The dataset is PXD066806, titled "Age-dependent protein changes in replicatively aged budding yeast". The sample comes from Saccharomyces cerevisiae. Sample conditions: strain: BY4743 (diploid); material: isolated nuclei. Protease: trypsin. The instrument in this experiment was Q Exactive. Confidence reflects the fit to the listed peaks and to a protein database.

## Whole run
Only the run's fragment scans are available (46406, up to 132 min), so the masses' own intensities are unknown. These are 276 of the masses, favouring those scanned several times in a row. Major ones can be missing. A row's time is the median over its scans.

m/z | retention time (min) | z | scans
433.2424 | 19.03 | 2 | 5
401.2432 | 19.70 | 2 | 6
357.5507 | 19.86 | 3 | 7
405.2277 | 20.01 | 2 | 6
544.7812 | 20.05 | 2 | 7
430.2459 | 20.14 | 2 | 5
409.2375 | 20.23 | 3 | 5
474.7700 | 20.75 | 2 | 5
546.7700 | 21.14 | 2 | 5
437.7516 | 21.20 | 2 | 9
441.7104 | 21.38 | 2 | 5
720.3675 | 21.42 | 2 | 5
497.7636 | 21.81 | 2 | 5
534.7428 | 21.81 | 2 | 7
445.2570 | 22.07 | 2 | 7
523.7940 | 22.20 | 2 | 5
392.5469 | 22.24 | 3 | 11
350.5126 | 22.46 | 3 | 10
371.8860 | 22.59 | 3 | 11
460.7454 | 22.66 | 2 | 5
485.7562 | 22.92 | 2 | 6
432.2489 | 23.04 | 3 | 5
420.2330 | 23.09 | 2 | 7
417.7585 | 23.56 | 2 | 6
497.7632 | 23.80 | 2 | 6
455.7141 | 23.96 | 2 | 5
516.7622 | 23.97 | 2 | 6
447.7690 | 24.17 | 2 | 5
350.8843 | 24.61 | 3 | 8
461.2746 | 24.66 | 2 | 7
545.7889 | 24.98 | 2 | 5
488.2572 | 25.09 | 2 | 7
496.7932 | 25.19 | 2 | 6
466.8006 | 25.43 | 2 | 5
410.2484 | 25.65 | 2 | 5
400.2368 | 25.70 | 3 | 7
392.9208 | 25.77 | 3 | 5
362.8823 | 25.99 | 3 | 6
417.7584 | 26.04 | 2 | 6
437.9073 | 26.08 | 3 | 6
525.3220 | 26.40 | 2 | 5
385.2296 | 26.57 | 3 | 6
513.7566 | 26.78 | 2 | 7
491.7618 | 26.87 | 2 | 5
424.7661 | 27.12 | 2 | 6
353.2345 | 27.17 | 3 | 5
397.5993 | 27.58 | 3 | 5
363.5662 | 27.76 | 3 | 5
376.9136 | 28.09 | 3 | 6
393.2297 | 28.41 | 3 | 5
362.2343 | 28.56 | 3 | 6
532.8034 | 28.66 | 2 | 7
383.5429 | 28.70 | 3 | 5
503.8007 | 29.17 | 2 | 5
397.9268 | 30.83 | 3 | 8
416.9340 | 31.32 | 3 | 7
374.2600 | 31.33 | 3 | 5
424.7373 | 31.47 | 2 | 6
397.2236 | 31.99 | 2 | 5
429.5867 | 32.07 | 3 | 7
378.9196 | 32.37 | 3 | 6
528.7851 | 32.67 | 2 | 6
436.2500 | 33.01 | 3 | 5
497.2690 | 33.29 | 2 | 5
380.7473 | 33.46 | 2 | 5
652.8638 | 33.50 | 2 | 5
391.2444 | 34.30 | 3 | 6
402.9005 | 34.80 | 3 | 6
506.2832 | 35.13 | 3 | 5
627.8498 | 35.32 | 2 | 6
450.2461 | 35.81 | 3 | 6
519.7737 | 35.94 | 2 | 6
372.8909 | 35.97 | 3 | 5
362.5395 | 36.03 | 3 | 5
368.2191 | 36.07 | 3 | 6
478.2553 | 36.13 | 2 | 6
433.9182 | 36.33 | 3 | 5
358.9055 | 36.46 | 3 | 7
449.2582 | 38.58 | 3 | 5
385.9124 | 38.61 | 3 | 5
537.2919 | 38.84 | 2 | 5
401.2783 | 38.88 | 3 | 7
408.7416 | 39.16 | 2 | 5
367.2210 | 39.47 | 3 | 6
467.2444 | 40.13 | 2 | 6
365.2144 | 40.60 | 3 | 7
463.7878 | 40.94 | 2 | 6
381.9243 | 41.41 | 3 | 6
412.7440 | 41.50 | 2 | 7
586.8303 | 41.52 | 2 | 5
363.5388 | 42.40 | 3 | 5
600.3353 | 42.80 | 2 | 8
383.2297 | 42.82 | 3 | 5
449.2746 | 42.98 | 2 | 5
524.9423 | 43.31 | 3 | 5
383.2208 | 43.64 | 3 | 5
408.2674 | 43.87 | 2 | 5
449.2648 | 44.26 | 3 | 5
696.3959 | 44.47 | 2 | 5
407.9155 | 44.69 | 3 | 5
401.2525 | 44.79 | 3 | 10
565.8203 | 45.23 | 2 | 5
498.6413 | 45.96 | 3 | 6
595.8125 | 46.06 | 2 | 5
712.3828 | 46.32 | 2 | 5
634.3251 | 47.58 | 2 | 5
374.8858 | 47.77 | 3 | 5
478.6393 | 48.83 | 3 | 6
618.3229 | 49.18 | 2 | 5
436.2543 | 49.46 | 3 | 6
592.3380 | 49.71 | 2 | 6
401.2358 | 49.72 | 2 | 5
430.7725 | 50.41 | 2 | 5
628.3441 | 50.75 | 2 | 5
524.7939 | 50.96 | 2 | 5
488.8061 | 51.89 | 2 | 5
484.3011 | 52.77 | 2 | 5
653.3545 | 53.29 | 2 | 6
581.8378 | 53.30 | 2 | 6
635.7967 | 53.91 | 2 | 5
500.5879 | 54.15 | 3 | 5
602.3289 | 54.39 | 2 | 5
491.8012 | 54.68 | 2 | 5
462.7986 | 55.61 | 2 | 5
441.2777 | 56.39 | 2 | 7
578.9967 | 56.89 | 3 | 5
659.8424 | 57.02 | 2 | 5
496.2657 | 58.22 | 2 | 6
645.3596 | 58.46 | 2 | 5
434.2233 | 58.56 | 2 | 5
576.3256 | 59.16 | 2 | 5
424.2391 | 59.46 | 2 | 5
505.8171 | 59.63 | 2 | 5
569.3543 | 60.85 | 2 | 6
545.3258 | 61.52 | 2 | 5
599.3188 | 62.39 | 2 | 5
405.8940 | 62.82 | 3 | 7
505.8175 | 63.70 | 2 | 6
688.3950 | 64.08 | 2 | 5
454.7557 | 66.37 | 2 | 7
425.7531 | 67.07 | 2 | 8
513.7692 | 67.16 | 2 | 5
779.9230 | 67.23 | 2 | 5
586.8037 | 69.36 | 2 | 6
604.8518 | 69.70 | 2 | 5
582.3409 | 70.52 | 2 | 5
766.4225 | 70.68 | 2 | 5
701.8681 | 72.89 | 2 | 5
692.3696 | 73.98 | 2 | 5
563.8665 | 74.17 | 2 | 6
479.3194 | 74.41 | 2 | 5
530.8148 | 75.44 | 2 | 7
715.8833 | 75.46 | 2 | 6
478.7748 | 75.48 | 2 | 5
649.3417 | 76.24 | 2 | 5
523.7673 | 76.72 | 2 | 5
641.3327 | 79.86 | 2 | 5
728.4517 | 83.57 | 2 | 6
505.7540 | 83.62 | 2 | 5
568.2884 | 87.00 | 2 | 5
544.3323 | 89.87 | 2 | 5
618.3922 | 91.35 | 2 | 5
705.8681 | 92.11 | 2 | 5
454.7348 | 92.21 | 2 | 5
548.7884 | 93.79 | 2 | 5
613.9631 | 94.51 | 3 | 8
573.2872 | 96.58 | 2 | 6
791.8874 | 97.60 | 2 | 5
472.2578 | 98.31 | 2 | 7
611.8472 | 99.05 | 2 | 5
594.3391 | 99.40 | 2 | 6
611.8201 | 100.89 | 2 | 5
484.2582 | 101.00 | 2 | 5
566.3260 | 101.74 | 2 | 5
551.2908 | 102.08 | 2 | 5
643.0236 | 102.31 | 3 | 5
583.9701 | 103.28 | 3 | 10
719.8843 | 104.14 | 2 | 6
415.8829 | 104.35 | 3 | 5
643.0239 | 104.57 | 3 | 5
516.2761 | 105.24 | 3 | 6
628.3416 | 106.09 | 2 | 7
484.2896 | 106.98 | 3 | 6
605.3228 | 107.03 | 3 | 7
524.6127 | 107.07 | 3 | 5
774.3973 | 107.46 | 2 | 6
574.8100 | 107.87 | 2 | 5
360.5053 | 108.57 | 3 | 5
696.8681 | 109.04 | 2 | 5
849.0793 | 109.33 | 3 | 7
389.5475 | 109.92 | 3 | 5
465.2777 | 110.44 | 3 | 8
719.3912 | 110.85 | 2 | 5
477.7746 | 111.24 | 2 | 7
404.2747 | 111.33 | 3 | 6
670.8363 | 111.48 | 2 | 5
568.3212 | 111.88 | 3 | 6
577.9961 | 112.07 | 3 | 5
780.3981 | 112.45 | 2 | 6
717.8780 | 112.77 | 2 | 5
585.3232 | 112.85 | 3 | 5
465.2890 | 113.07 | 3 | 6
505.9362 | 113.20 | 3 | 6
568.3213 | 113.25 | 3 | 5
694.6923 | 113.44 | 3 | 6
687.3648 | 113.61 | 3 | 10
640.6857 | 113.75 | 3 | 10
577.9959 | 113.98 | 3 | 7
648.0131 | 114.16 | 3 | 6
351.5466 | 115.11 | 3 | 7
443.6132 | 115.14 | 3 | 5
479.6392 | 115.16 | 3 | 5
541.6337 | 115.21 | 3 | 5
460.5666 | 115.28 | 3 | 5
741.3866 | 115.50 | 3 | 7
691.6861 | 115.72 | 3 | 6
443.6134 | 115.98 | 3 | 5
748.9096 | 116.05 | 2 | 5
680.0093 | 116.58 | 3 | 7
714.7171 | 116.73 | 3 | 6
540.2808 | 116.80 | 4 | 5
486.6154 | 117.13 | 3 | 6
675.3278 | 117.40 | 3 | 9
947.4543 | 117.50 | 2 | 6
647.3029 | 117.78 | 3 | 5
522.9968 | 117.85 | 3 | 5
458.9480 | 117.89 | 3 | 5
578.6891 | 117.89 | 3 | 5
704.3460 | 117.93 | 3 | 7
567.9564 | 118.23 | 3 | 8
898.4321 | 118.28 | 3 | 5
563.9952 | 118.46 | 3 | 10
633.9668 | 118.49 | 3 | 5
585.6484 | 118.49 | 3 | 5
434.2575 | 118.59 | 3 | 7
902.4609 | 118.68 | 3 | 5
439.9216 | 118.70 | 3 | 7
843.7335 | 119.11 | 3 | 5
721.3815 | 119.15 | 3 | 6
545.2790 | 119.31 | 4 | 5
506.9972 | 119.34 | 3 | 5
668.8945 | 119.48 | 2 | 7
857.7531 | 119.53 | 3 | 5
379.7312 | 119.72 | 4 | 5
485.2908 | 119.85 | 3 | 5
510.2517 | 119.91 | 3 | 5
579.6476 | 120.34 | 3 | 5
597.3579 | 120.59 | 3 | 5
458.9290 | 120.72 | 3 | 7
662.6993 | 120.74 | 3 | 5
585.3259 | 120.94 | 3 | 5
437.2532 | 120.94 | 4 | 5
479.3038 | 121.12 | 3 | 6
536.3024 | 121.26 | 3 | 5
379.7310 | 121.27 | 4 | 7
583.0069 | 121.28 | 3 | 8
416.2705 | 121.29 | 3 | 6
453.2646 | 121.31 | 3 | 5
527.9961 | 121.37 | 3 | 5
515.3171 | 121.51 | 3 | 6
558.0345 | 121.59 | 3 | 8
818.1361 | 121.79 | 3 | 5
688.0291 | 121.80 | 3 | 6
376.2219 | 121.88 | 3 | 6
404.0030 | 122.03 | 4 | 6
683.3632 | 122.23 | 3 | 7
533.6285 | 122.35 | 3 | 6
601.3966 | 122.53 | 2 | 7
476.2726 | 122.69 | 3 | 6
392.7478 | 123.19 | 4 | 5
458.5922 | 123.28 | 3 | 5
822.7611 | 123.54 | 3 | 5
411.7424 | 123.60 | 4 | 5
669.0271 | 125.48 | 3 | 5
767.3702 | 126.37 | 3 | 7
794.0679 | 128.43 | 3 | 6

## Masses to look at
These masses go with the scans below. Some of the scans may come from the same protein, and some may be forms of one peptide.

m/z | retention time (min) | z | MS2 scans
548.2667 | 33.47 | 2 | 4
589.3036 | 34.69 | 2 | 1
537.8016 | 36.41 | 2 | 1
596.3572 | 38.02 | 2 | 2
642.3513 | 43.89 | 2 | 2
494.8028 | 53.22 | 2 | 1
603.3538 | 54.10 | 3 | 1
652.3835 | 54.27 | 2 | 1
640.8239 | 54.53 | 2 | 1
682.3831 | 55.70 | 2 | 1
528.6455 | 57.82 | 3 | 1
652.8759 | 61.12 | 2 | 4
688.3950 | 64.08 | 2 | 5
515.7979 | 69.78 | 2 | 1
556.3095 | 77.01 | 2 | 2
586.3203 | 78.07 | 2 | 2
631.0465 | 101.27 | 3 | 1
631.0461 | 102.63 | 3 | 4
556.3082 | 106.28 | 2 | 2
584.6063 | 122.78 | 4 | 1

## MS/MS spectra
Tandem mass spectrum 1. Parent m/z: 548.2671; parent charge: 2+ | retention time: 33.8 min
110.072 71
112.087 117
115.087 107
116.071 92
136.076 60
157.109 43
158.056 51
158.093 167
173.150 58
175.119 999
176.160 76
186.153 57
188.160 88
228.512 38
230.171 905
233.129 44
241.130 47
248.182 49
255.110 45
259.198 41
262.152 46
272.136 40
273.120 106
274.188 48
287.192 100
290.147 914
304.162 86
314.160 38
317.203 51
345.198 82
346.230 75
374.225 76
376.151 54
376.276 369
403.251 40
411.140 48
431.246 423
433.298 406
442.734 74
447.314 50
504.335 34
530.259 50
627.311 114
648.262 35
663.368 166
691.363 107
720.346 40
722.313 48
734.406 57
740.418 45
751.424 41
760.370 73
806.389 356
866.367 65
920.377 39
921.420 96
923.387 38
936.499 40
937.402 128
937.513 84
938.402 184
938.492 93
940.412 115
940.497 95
Peptide call: [+229.1629]-GSGPYDDR
Reliability: almost certain, 98%
Protein: Vacuolar transporter chaperone complex subunit 1 (VTC1, P40046)
Fragment assignments:
112.087	imm(R-17)
136.076	imm(Y)
157.109	y1-18
158.093	y1-17
175.119	y1
230.171	whole tag
259.198	a1
272.136	y2-18
273.120	y2-17
287.192	b1
290.147	y2
346.230	a2
374.225	b2
376.151	int. PYD
403.251	a3
431.246	b3
648.262	y5-17
663.368	a5
691.363	b5
722.313	y6
806.389	b6
921.420	b7

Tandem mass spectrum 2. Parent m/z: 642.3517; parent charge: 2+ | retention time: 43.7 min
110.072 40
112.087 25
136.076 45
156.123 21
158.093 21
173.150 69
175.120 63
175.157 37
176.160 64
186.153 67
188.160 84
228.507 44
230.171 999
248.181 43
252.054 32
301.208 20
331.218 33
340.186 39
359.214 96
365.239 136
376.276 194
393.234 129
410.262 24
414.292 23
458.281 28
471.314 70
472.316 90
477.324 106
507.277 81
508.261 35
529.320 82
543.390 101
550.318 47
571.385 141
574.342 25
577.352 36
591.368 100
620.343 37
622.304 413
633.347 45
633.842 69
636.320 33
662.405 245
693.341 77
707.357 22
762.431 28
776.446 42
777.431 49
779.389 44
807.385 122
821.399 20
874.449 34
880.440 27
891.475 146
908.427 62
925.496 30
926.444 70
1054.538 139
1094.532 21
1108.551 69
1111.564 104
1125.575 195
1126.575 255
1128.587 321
Peptide call: [+229.1629]-YNDANTK[+229.1629]
Reliability: highly likely, 90%
Protein: Vacuolar transporter chaperone complex subunit 1 (VTC1, P40046)
Fragment assignments:
136.076	imm(Y)
230.171	whole tag
365.239	a1
376.276	y1
393.234	b1
477.324	y2
507.277	b2
574.342	y3-17
591.368	y3
622.304	b3
633.347	p-18^2
633.842	p-17^2
662.405	y4
693.341	b4
777.431	y5
779.389	a5
807.385	b5
874.449	y6-17
880.440	a6
891.475	y6
908.427	b6

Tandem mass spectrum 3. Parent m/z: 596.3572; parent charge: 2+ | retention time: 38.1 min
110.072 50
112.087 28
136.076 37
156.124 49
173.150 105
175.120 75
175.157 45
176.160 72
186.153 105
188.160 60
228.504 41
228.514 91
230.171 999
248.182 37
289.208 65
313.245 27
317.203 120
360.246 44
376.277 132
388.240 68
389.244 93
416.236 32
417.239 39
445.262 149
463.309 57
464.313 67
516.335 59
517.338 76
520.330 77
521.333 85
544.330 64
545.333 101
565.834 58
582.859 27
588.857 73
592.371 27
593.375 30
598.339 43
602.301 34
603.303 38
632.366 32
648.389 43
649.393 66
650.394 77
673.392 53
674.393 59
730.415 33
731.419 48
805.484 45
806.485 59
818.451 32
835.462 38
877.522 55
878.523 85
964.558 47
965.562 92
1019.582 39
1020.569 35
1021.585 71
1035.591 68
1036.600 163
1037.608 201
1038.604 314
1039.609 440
Peptide call: [+229.1629]-SAGVQGSK[+229.1629]
Reliability: almost certain, 99%
Protein: Large ribosomal subunit protein eL24B (RPL24B, P24000)
Fragment assignments:
230.171	whole tag
289.208	a1
317.203	b1
360.246	a2
376.277	y1
388.240	b2
445.262	b3
463.309	y2
516.335	a4
520.330	y3
544.330	b4
648.389	y4

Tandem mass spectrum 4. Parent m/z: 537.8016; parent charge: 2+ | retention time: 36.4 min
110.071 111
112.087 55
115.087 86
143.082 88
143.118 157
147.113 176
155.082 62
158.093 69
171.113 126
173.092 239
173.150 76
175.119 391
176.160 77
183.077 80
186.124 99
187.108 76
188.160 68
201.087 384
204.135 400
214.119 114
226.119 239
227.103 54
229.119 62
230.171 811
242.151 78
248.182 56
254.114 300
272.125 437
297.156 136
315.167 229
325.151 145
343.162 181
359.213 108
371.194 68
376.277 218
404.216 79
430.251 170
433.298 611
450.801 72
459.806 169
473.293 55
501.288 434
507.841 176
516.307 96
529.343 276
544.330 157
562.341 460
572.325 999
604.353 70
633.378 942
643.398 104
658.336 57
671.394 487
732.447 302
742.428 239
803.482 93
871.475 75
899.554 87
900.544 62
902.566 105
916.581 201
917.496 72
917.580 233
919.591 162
Peptide call: EAAAVAEGK[+229.1629]
Reliability: almost certain, 99%
Protein: Large ribosomal subunit protein eL8A (RPL8A, P17076)
Fragment assignments:
173.092	a2
183.077	b2-18
201.087	b2
214.119	int. AAA
230.171	whole tag
242.151	int. AAV
254.114	b3-18
272.125	b3
315.167	a4
325.151	b4-18
343.162	b4
371.194	int. AVAE
376.277	y1
433.298	y2
544.330	y3-18
562.341	y3
633.378	y4
732.447	y5
803.482	y6

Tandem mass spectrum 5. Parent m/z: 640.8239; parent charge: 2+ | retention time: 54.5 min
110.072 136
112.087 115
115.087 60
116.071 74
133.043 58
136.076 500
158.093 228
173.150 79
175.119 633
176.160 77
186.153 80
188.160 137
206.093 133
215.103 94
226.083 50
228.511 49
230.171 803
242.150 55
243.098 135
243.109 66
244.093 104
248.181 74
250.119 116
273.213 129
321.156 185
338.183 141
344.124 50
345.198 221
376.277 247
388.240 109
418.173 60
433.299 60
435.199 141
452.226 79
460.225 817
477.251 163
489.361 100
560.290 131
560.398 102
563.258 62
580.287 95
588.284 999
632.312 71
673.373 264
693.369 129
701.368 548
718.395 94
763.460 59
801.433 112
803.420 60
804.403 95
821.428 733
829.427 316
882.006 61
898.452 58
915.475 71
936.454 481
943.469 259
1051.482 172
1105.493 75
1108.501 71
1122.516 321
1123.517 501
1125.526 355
Peptide call: [+229.1629]-DDQLQNYR
Reliability: almost certain, 99%
Protein: Protein ERP1 (ERP1, Q05359)
Fragment assignments:
112.087	imm(R-17)
136.076	imm(Y)
158.093	y1-17
175.119	y1
230.171	whole tag
242.150	int. QL
243.109	int. QN
244.093	int. DQ
321.156	y2-17
338.183	y2
345.198	b1
435.199	y3-17
452.226	y3
460.225	b2
560.290	a3
563.258	y4-17
580.287	y4
588.284	b3
632.312	p-17^2
673.373	a4
693.369	y5
701.368	b4
801.433	a5
804.403	y6-17
821.428	y6
829.427	b5
915.475	a6
936.454	y7
943.469	b6

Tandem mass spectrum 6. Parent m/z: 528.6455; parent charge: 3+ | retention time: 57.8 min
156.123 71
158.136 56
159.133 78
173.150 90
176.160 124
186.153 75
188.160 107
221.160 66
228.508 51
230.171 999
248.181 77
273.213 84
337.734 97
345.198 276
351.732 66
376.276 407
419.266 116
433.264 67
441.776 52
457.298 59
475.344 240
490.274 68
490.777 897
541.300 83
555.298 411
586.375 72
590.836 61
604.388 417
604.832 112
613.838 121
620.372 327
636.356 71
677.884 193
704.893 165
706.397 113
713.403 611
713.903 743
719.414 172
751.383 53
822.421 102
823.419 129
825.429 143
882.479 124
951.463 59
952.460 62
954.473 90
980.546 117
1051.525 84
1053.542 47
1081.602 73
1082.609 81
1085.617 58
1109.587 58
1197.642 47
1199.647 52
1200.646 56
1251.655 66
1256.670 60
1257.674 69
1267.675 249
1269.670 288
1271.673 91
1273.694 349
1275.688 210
Peptide call: [+229.1629]-DK[+229.1629]YDEVK[+229.1629]
Reliability: almost certain, 99%
Protein: Large ribosomal subunit protein eL8A (RPL8A, P17076) (or a close relative)
Fragment assignments:
230.171	whole tag
345.198	b1
351.732	b2^2
376.276	y1
433.264	b3^2
475.344	y2
490.777	b4^2
555.298	b5^2
586.375	y3-18
604.388	y3
604.832	b6^2
620.372	y6^2
636.356	int. K[+229.1629]YD
719.414	y4
882.479	y5
980.546	b4
1109.587	b5

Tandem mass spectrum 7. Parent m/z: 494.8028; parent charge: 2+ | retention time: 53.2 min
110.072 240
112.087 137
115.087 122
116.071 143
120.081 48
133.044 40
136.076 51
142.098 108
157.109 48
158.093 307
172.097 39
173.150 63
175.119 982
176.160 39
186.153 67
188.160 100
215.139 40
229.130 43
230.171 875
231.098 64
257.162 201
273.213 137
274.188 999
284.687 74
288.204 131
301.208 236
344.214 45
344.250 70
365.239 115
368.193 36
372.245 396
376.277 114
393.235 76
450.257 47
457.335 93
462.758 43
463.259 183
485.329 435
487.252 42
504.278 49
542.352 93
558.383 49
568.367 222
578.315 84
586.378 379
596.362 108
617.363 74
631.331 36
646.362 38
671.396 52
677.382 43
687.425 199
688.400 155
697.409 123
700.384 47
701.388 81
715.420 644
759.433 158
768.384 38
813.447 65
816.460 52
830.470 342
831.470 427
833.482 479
Peptide call: [+229.1629]-AALTEVR
Reliability: almost certain, 99%
Protein: Large ribosomal subunit protein eL8A (RPL8A, P17076) (or a close relative)
Fragment assignments:
112.087	imm(R-17)
157.109	y1-18
158.093	y1-17
175.119	y1
215.139	int. LT
230.171	whole tag
231.098	int. TE
257.162	y2-17
273.213	a1
274.188	y2
301.208	b1
344.250	a2
372.245	b2
457.335	a3
485.329	b3
487.252	y4-17
504.278	y4
558.383	a4
568.367	b4-18
586.378	b4
617.363	y5
687.425	a5
688.400	y6
697.409	b5-18
715.420	b5

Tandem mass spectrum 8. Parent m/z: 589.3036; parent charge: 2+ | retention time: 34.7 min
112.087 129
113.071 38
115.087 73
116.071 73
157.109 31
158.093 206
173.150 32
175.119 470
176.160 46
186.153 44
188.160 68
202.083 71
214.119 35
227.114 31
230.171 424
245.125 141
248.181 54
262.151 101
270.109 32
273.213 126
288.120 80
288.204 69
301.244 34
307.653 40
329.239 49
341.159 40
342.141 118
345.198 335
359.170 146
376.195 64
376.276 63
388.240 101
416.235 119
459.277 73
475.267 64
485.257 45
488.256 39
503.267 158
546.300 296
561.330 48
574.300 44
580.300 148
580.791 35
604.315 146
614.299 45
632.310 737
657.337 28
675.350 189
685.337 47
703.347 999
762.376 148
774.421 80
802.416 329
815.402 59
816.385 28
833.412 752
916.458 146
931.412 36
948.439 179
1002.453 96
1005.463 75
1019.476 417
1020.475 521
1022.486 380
Peptide call: [+229.1629]-DASEAVNSR
Reliability: almost certain, 99%
Protein: Protein ERP1 (ERP1, Q05359)
Fragment assignments:
112.087	imm(R-17)
157.109	y1-18
158.093	y1-17
175.119	y1
202.083	int. NS
214.119	int. VN
230.171	whole tag
245.125	y2-17
262.151	y2
270.109	int. ASE-18
288.120	int. ASE
345.198	b1
359.170	y3-17
376.195	y3
388.240	a2
416.235	b2
475.267	y4
485.257	b3-18
503.267	b3
546.300	y5
580.300	p-18^2
580.791	p-17^2
604.315	a4
614.299	b4-18
632.310	b4
657.337	y6-18
675.350	a5
685.337	b5-18
703.347	b5
762.376	y7
774.421	a6
802.416	b6
815.402	y8-18
816.385	y8-17
833.412	y8
916.458	b7

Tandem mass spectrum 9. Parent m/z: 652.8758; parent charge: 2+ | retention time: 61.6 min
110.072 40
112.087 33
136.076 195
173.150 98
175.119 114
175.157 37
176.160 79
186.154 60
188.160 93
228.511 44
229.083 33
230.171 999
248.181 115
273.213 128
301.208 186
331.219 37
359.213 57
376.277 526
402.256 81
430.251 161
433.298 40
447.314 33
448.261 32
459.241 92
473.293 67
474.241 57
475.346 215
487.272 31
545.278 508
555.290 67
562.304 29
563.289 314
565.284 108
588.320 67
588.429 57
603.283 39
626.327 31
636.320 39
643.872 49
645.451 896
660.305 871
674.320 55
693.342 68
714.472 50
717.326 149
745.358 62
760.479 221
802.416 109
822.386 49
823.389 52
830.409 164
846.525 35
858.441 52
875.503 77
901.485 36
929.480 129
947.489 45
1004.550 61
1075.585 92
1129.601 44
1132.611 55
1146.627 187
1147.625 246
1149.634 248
Peptide call: [+229.1629]-EDEAALAK[+229.1629]
Reliability: highly likely, 85%
Protein: Large ribosomal subunit protein eL8A (RPL8A, P17076) (or a close relative)
Fragment assignments:
230.171	whole tag
331.219	a1
359.213	b1
376.277	y1
447.314	y2
474.241	b2
603.283	b3
643.872	p-18^2
674.320	b4
745.358	b5
858.441	b6
901.485	a7
929.480	b7

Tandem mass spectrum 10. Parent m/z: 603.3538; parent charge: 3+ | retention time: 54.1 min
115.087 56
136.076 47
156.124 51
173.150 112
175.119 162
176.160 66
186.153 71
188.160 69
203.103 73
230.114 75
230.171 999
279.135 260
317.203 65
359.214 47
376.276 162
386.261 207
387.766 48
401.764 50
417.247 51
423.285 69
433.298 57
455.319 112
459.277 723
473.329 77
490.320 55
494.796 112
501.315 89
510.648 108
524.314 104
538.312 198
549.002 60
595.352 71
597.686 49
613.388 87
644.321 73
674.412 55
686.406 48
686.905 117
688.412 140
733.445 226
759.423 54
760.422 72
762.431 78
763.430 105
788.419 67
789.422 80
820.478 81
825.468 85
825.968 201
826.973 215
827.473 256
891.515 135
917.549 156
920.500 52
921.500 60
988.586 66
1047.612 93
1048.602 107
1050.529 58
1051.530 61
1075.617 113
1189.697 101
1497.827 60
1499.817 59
Peptide call: [+229.1629]-SK[+229.1629]QDASPK[+229.1629]PY
Reliability: almost certain, 99%
Protein: Large ribosomal subunit protein eL8A (RPL8A, P17076) (or a close relative)
Fragment assignments:
136.076	imm(Y)
230.171	whole tag
279.135	y2
317.203	b1
401.764	b3^2
459.277	b4^2
494.796	b5^2
538.312	b6^2
597.686	p-17^3
613.388	int. ASPK[+229.1629]
733.445	y4
820.478	y5
891.515	y6
917.549	b4
988.586	b5
1075.617	b6

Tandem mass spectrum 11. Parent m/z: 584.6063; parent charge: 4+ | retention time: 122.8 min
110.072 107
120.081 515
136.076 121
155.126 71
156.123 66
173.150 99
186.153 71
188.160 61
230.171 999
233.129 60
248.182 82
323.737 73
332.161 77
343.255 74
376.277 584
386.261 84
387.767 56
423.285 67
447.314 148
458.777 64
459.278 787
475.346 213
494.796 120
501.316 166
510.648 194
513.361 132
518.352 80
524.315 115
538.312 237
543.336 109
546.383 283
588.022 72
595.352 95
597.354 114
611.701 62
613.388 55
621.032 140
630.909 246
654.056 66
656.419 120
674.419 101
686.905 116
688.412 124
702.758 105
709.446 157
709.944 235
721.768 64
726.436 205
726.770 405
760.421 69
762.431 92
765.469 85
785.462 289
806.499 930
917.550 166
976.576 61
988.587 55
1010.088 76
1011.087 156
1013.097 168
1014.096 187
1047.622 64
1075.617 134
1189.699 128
Compared with scan 10, this peptide measures about 527.36 Da heavier. Shared peaks include that scan's b4, b4^2, b5, b5^2, b6 and b6^2. Shifted by that mass: scan 10's y2 to 806.499 (y5 here).
Peptide call: [+229.1629]-SK[+229.1629]QDASPK[+229.1629]PYAVK[+229.1629]
Reliability: almost certain, 99%
Protein: Large ribosomal subunit protein eL8A (RPL8A, P17076) (or a close relative)
Fragment assignments:
136.076	imm(Y)
230.171	whole tag
332.161	int. PYA
376.277	y1
459.278	b4^2
475.346	y2
494.796	b5^2
510.648	b8^3
538.312	b6^2
546.383	y3
597.354	b10^3
613.388	int. ASPK[+229.1629]
621.032	b11^3
630.909	y7^2
654.056	b12^3
674.419	y8^2
709.446	y4
709.944	y9^2
765.469	b8^2
806.499	y5
917.550	b4
988.587	b5
1047.622	a6
1075.617	b6

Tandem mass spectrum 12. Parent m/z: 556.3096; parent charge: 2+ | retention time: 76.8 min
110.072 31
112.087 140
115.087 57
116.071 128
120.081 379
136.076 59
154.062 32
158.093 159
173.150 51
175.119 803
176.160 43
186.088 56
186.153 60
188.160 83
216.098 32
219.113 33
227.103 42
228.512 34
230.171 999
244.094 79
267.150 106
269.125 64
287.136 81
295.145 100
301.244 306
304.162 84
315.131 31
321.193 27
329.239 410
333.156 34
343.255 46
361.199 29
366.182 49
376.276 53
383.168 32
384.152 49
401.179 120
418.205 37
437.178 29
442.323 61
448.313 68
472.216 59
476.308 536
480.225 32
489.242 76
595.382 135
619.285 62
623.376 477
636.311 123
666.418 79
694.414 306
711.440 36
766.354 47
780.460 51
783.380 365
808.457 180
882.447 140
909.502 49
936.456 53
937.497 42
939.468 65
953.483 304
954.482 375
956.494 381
Peptide call: [+229.1629]-VFFANER
Reliability: almost certain, 99%
Protein: Vacuolar transporter chaperone complex subunit 1 (VTC1, P40046)
Fragment assignments:
112.087	imm(R-17)
120.081	imm(F)
158.093	y1-17
175.119	y1
186.088	int. AN
216.098	int. NE-28
219.113	int. FA
230.171	whole tag
244.094	int. NE
267.150	int. FF-28
287.136	y2-17
295.145	int. FF
301.244	a1
304.162	y2
315.131	int. ANE
329.239	b1
333.156	int. FAN
366.182	int. FFA
401.179	y3-17
418.205	y3
448.313	a2
472.216	y4-17
476.308	b2
480.225	int. FFAN
489.242	y4
595.382	a3
619.285	y5-17
623.376	b3
636.311	y5
666.418	a4
694.414	b4
766.354	y6-17
780.460	a5
783.380	y6
808.457	b5
909.502	a6
937.497	b6

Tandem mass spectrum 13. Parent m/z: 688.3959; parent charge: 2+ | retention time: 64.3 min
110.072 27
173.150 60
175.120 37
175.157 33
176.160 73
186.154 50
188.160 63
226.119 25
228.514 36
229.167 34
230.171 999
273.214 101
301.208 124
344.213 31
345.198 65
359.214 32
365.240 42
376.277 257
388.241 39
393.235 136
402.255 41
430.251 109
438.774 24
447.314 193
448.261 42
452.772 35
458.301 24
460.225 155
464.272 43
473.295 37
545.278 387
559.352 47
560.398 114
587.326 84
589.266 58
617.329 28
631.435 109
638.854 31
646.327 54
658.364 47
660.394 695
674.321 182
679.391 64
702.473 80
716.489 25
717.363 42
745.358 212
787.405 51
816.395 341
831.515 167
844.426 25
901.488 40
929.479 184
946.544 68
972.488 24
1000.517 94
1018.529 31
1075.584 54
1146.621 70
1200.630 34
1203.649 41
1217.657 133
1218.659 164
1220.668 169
Compared with scan 9, the neutral mass is about 71.04 Da heavier. Shared peaks include scan 9's y1 and y2. Shifted by that mass: that scan's b1 to 430.251 (b2 here), b2 to 545.278 (b3 here), b3 to 674.321 (b4 here), b4 to 745.358 (b5 here), b5 to 816.395 (b6 here).
Peptide call: [+229.1629]-AEDEAALAK[+229.1629]
Reliability: almost certain, 99%
Protein: Large ribosomal subunit protein eL8A (RPL8A, P17076) (or a close relative)
Fragment assignments:
230.171	whole tag
273.214	a1
301.208	b1
376.277	y1
402.255	a2
430.251	b2
447.314	y2
545.278	b3
560.398	y3
631.435	y4
646.327	a4
674.321	b4
679.391	p-18^2
702.473	y5
717.363	a5
745.358	b5
816.395	b6
831.515	y6
901.488	a7
929.479	b7
946.544	y7
1000.517	b8
1075.584	y8

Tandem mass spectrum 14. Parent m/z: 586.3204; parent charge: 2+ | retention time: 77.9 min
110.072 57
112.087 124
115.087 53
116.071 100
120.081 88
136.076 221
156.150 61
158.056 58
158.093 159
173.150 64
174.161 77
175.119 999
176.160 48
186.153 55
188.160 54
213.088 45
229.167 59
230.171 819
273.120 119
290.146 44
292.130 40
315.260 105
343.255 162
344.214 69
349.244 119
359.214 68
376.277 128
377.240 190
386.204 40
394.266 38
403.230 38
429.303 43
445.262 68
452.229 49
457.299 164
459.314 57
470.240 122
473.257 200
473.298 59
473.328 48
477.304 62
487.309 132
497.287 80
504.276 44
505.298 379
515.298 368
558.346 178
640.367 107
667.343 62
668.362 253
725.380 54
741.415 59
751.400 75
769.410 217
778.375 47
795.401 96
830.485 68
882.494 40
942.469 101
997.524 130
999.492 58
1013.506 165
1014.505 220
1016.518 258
Peptide call: [+229.1629]-FQYTLDR
Reliability: almost certain, 99%
Protein: Large ribosomal subunit protein eL8A (RPL8A, P17076) (or a close relative)
Fragment assignments:
112.087	imm(R-17)
120.081	imm(F)
136.076	imm(Y)
158.093	y1-17
175.119	y1
230.171	whole tag
273.120	y2-17
290.146	y2
292.130	int. QY
349.244	a1
377.240	b1
386.204	y3-17
403.230	y3
477.304	a2
504.276	y4
505.298	b2
640.367	a3
667.343	y5
668.362	b3
741.415	a4
751.400	b4-18
769.410	b4
778.375	y6-17
795.401	y6
882.494	b5
997.524	b6

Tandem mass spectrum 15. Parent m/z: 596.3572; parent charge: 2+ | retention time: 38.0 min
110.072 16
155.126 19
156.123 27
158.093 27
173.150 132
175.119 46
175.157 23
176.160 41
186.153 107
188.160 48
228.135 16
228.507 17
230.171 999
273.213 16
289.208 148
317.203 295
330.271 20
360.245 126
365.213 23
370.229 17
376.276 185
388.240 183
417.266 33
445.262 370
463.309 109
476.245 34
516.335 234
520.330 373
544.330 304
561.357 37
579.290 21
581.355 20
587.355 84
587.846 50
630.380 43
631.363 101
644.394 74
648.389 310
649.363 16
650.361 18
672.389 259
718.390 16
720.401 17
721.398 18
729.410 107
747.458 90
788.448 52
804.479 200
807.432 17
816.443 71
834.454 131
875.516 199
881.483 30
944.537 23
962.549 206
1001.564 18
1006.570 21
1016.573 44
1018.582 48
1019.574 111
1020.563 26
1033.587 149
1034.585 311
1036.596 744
Same precursor as scan 3 and at about the same time. The peaks in common include scan 3's b1, b2, b3, b4, y1, y2, y3 and y4.
Peptide call: [+229.1629]-SAGVQGSK[+229.1629]
Reliability: almost certain, 99%
Protein: Large ribosomal subunit protein eL24B (RPL24B, P24000)
Fragment assignments:
228.135	int. VQ
230.171	whole tag
289.208	a1
317.203	b1
360.245	a2
370.229	b2-18
376.276	y1
388.240	b2
417.266	a3
445.262	b3
463.309	y2
516.335	a4
520.330	y3
544.330	b4
587.355	p-18^2
587.846	p-17^2
630.380	y4-18
631.363	y4-17
644.394	a5
648.389	y4
672.389	b5
729.410	b6
747.458	y5
788.448	a7
804.479	y6
816.443	b7
875.516	y7

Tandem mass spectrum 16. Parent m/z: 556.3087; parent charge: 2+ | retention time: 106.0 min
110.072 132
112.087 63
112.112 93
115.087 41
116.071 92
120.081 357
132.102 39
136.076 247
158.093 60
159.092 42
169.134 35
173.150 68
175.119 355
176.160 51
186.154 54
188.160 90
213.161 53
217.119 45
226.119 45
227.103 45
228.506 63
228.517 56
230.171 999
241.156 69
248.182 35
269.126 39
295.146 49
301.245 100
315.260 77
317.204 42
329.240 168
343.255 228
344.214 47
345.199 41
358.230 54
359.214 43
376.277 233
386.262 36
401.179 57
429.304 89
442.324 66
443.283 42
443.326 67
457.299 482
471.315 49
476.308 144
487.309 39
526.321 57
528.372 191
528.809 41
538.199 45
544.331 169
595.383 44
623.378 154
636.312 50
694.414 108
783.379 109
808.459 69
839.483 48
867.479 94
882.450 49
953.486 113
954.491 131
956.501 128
Same precursor as scan 12, but 29 min later. The peaks in common include scan 12's b1, b2, b3, b4, b5, y1, y5 and y6.
Peptide call: [+229.1629]-VFFANER
Reliability: almost certain, 98%
Protein: Vacuolar transporter chaperone complex subunit 1 (VTC1, P40046)
Fragment assignments:
112.087	imm(R-17)
120.081	imm(F)
158.093	y1-17
175.119	y1
230.171	whole tag
301.245	a1
329.240	b1
401.179	y3-17
476.308	b2
595.383	a3
623.378	b3
636.312	y5
694.414	b4
783.379	y6
808.459	b5

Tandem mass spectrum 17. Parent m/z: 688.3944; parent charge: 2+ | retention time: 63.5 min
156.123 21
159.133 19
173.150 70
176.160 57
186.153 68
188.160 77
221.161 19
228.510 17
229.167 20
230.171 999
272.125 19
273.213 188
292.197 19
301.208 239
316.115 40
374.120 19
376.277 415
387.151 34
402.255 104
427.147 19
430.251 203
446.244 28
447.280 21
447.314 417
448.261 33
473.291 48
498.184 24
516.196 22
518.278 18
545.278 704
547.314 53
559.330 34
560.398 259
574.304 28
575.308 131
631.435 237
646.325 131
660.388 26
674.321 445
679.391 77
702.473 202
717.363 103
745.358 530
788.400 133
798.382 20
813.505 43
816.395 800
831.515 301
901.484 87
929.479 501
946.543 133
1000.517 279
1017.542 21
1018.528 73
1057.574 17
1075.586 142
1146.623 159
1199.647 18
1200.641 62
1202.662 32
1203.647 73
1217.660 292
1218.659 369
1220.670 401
Same precursor as scan 13. Recurring here: scan 13's y1, y2, y3, y4, y5, y6, y7 and y8.
Peptide call: [+229.1629]-AEDEAALAK[+229.1629]
Reliability: almost certain, 99%
Protein: Large ribosomal subunit protein eL8A (RPL8A, P17076) (or a close relative)
Fragment assignments:
230.171	whole tag
272.125	int. EAA
273.213	a1
301.208	b1
316.115	int. DEA
374.120	int. EDE
376.277	y1
387.151	int. DEAA
402.255	a2
430.251	b2
447.314	y2
545.278	b3
560.398	y3
631.435	y4
646.325	a4
674.321	b4
679.391	p-18^2
702.473	y5
717.363	a5
745.358	b5
788.400	a6
798.382	b6-18
813.505	y6-18
816.395	b6
831.515	y6
901.484	a7
929.479	b7
946.543	y7
1000.517	b8
1057.574	y8-18
1075.586	y8

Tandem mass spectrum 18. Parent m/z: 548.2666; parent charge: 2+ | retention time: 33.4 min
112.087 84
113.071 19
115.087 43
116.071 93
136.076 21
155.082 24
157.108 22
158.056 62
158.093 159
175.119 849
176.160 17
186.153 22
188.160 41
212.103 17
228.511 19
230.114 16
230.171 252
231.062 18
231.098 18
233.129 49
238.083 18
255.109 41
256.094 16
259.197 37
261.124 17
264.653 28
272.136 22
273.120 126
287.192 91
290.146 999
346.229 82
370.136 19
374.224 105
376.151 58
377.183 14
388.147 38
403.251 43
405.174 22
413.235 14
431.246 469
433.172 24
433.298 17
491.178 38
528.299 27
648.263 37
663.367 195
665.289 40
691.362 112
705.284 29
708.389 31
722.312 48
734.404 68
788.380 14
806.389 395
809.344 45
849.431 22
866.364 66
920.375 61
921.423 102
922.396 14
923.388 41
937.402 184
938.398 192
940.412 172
The same precursor as scan 1 and at about the same time. Recurring here: scan 1's b2, b3, b5, b6, b7, y1, y2 and y6.
Peptide call: [+229.1629]-GSGPYDDR
Reliability: almost certain, 99%
Protein: Vacuolar transporter chaperone complex subunit 1 (VTC1, P40046)
Fragment assignments:
112.087	imm(R-17)
136.076	imm(Y)
155.082	int. GP
157.108	y1-18
158.093	y1-17
175.119	y1
230.171	whole tag
231.062	int. DD
233.129	int. PY-28
259.197	a1
261.124	int. PY
272.136	y2-18
273.120	y2-17
287.192	b1
290.146	y2
346.229	a2
374.224	b2
376.151	int. PYD
388.147	y3-17
403.251	a3
405.174	y3
413.235	b3-18
431.246	b3
433.172	int. GPYD
491.178	int. PYDD
528.299	b4
648.263	y5-17
663.367	a5
665.289	y5
691.362	b5
705.284	y6-17
722.312	y6
788.380	b6-18
806.389	b6
809.344	y7
921.423	b7

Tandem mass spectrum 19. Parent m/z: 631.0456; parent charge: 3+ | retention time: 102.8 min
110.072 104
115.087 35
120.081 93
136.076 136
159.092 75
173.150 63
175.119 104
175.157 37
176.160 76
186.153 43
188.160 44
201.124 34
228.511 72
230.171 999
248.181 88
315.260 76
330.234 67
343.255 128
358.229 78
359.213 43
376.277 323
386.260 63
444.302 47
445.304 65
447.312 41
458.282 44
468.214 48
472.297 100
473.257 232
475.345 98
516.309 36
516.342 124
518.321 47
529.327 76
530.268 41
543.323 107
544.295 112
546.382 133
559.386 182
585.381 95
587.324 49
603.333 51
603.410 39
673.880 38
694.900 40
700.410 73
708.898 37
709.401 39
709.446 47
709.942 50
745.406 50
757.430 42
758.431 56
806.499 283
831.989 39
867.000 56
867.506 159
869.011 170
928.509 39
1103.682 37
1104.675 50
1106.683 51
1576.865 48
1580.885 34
Compared with scan 11, this peptide measures about 444.28 Da lighter. Shared peaks include scan 11's y1, y2, y3, y4, y5 and y9^2. Moved by the same mass, divided by the ion's charge: scan 11's b4 to 473.257 (b2 here), b5 to 544.295 (b3 here), b8^2 to 543.323 (b6^2 here).
Peptide call: [+229.1629]-QDASPK[+229.1629]PYAVK[+229.1629]
Reliability: almost certain, 99%
Protein: Large ribosomal subunit protein eL8A (RPL8A, P17076) (or a close relative)
Fragment assignments:
136.076	imm(Y)
230.171	whole tag
330.234	a1
358.229	b1
376.277	y1
473.257	b2
475.345	y2
543.323	b6^2
544.295	b3
546.382	y3
708.898	b9^2
709.401	b9^2+i
709.446	y4
709.942	y9^2
758.431	b10^2
806.499	y5

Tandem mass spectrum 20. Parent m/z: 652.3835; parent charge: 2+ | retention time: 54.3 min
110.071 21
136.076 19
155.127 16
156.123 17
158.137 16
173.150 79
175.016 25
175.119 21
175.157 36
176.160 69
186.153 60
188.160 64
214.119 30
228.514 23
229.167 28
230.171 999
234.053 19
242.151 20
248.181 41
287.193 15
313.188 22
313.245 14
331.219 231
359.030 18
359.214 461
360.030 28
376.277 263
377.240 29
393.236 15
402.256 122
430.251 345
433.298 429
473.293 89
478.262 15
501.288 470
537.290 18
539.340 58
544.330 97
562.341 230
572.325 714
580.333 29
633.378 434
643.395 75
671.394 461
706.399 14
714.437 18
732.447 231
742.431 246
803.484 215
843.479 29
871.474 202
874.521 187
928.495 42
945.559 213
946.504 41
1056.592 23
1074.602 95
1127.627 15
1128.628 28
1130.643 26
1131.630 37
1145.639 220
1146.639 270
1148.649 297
Compared with scan 4, the neutral mass is about 229.16 Da heavier. Shared peaks include scan 4's y1, y2, y3, y4, y5 and y6. Moved by the same mass: scan 4's b2 to 430.251, b3 to 501.288, b4 to 572.325.
Peptide call: [+229.1629]-EAAAVAEGK[+229.1629]
Reliability: almost certain, 99%
Protein: Large ribosomal subunit protein eL8A (RPL8A, P17076)
Fragment assignments:
214.119	int. AAA
230.171	whole tag
242.151	int. AAV
313.188	int. AAAV
331.219	a1
359.214	b1
376.277	y1
402.256	a2
430.251	b2
433.298	y2
473.293	a3
501.288	b3
544.330	y3-18
562.341	y3
572.325	b4
633.378	y4
643.395	a5
671.394	b5
714.437	y5-18
732.447	y5
742.431	b6
803.484	y6
843.479	a7
871.474	b7
874.521	y7
928.495	b8
945.559	y8

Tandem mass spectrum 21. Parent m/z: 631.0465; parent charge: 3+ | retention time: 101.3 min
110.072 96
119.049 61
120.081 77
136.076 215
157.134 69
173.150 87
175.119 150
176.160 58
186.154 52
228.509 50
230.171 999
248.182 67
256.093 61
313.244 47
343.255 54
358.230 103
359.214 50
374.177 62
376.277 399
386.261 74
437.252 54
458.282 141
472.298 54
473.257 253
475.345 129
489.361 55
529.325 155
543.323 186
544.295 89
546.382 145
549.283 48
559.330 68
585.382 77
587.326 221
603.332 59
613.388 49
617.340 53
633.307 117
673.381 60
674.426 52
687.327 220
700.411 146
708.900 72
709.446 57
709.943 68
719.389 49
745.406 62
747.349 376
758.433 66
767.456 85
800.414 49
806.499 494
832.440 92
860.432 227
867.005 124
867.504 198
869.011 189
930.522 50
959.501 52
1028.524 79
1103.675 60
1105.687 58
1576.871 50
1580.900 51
Same precursor as scan 19, but 2 min earlier. Shared peaks include that scan's b9^2, b10^2, y1, y2, y3, y4, y5 and y9^2.
Peptide call: [+229.1629]-QDASPK[+229.1629]PYAVK[+229.1629]
Reliability: almost certain, 99%
Protein: Large ribosomal subunit protein eL8A (RPL8A, P17076) (or a close relative)
Fragment assignments:
136.076	imm(Y)
230.171	whole tag
358.230	b1
376.277	y1
473.257	b2
475.345	y2
543.323	b6^2
544.295	b3
546.382	y3
613.388	int. ASPK[+229.1629]
673.381	b8^2
674.426	y8^2
708.900	b9^2
709.446	y4
709.943	y9^2
758.433	b10^2
767.456	y10^2
806.499	y5

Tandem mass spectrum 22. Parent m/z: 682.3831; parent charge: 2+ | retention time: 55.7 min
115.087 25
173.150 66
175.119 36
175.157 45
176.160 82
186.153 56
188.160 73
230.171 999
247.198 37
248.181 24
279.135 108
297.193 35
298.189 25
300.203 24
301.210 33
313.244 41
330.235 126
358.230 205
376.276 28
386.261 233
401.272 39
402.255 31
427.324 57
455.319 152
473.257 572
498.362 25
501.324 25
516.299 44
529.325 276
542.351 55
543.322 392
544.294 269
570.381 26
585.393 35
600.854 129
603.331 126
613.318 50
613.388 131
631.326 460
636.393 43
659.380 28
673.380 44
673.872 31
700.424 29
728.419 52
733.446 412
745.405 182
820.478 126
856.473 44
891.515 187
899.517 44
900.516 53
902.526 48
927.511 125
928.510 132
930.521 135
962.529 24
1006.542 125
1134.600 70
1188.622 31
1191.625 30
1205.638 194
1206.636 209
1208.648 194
Relative to scan 10, this peptide measures about 444.29 Da lighter. Recurring here: scan 10's y2, y4, y5 and y6. Moved by the same mass: scan 10's b4 to 473.257 (b2 here), b5 to 544.294 (b3 here), b6 to 631.326 (b4 here).
Peptide call: [+229.1629]-QDASPK[+229.1629]PY
Reliability: almost certain, 99%
Protein: Large ribosomal subunit protein eL8A (RPL8A, P17076) (or a close relative)
Fragment assignments:
230.171	whole tag
279.135	y2
330.235	a1
358.230	b1
427.324	int. PK[+229.1629]-28
455.319	int. PK[+229.1629]
473.257	b2
516.299	a3
542.351	int. SPK[+229.1629]
543.322	b6^2
544.294	b3
603.331	a4
613.318	b4-18
613.388	int. ASPK[+229.1629]
631.326	b4
636.393	y3
673.380	p-18^2
673.872	p-17^2
733.446	y4
820.478	y5
891.515	y6
1006.542	y7

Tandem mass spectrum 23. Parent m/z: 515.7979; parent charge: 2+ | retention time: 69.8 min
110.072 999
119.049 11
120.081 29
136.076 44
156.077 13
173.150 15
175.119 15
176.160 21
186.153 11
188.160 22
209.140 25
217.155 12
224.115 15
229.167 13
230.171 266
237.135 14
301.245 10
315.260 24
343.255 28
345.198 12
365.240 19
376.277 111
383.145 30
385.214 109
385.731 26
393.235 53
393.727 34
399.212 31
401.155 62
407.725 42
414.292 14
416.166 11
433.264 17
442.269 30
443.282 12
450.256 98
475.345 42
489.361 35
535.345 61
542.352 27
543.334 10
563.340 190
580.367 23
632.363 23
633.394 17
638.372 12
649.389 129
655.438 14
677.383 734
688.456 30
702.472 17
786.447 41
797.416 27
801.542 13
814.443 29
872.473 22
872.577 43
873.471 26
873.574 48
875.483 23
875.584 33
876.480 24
Peptide call: [+229.1629]-YGLNHVV
Reliability: highly likely, 85%
Protein: Large ribosomal subunit protein eL8A (RPL8A, P17076) (or a close relative)
Fragment assignments:
110.072	imm(H)
136.076	imm(Y)
209.140	int. HV-28
217.155	y2
230.171	whole tag
237.135	int. HV
365.240	a1
393.235	b1
399.212	b5-17^2
407.725	b5^2
450.256	b2
535.345	a3
563.340	b3
649.389	a4
677.383	b4
786.447	a5
797.416	b5-17
814.443	b5

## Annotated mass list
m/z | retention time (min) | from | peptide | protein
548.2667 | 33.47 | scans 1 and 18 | [+229.1629]-GSGPYDDR | VTC1
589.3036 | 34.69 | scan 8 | [+229.1629]-DASEAVNSR | ERP1
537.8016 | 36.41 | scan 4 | EAAAVAEGK[+229.1629] | RPL8A
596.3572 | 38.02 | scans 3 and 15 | [+229.1629]-SAGVQGSK[+229.1629] | RPL24B
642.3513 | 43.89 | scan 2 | [+229.1629]-YNDANTK[+229.1629] | VTC1
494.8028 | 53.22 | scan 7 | [+229.1629]-AALTEVR | RPL8A (or a close relative)
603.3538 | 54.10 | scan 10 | [+229.1629]-SK[+229.1629]QDASPK[+229.1629]PY | RPL8A (or a close relative)
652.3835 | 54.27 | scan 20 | [+229.1629]-EAAAVAEGK[+229.1629] | RPL8A
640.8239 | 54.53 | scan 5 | [+229.1629]-DDQLQNYR | ERP1
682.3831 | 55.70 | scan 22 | [+229.1629]-QDASPK[+229.1629]PY | RPL8A (or a close relative)
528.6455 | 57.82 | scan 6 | [+229.1629]-DK[+229.1629]YDEVK[+229.1629] | RPL8A (or a close relative)
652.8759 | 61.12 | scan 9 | [+229.1629]-EDEAALAK[+229.1629] | RPL8A (or a close relative)
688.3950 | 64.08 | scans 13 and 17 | [+229.1629]-AEDEAALAK[+229.1629] | RPL8A (or a close relative)
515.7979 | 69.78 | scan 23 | [+229.1629]-YGLNHVV | RPL8A (or a close relative)
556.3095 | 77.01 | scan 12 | [+229.1629]-VFFANER | VTC1
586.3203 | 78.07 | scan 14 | [+229.1629]-FQYTLDR | RPL8A (or a close relative)
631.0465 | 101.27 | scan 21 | [+229.1629]-QDASPK[+229.1629]PYAVK[+229.1629] | RPL8A (or a close relative)
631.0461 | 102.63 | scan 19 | [+229.1629]-QDASPK[+229.1629]PYAVK[+229.1629] | RPL8A (or a close relative)
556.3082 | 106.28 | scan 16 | [+229.1629]-VFFANER | VTC1
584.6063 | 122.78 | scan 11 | [+229.1629]-SK[+229.1629]QDASPK[+229.1629]PYAVK[+229.1629] | RPL8A (or a close relative)

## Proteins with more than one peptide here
- Scans 1, 2, 12, 16 and 18: 3 peptides of Vacuolar transporter chaperone complex subunit 1 (VTC1, P40046). These scans cover residues 25-31, 91-98 and 122-128 of its 129 residues.
- Scans 4, 6, 7, 9, 10, 11, 13, 14, 17, 19, 20, 21, 22 and 23: 11 peptides of Large ribosomal subunit protein eL8A (RPL8A, P17076). These scans cover residues 78-84, 112-140, 198-213 and 224-230 of its 256 residues. 10 of the peptides could also come from a close relative.
- Scans 5 and 8: 2 peptides of Protein ERP1 (ERP1, Q05359). These scans cover residues 55-62 and 178-186 of its 219 residues.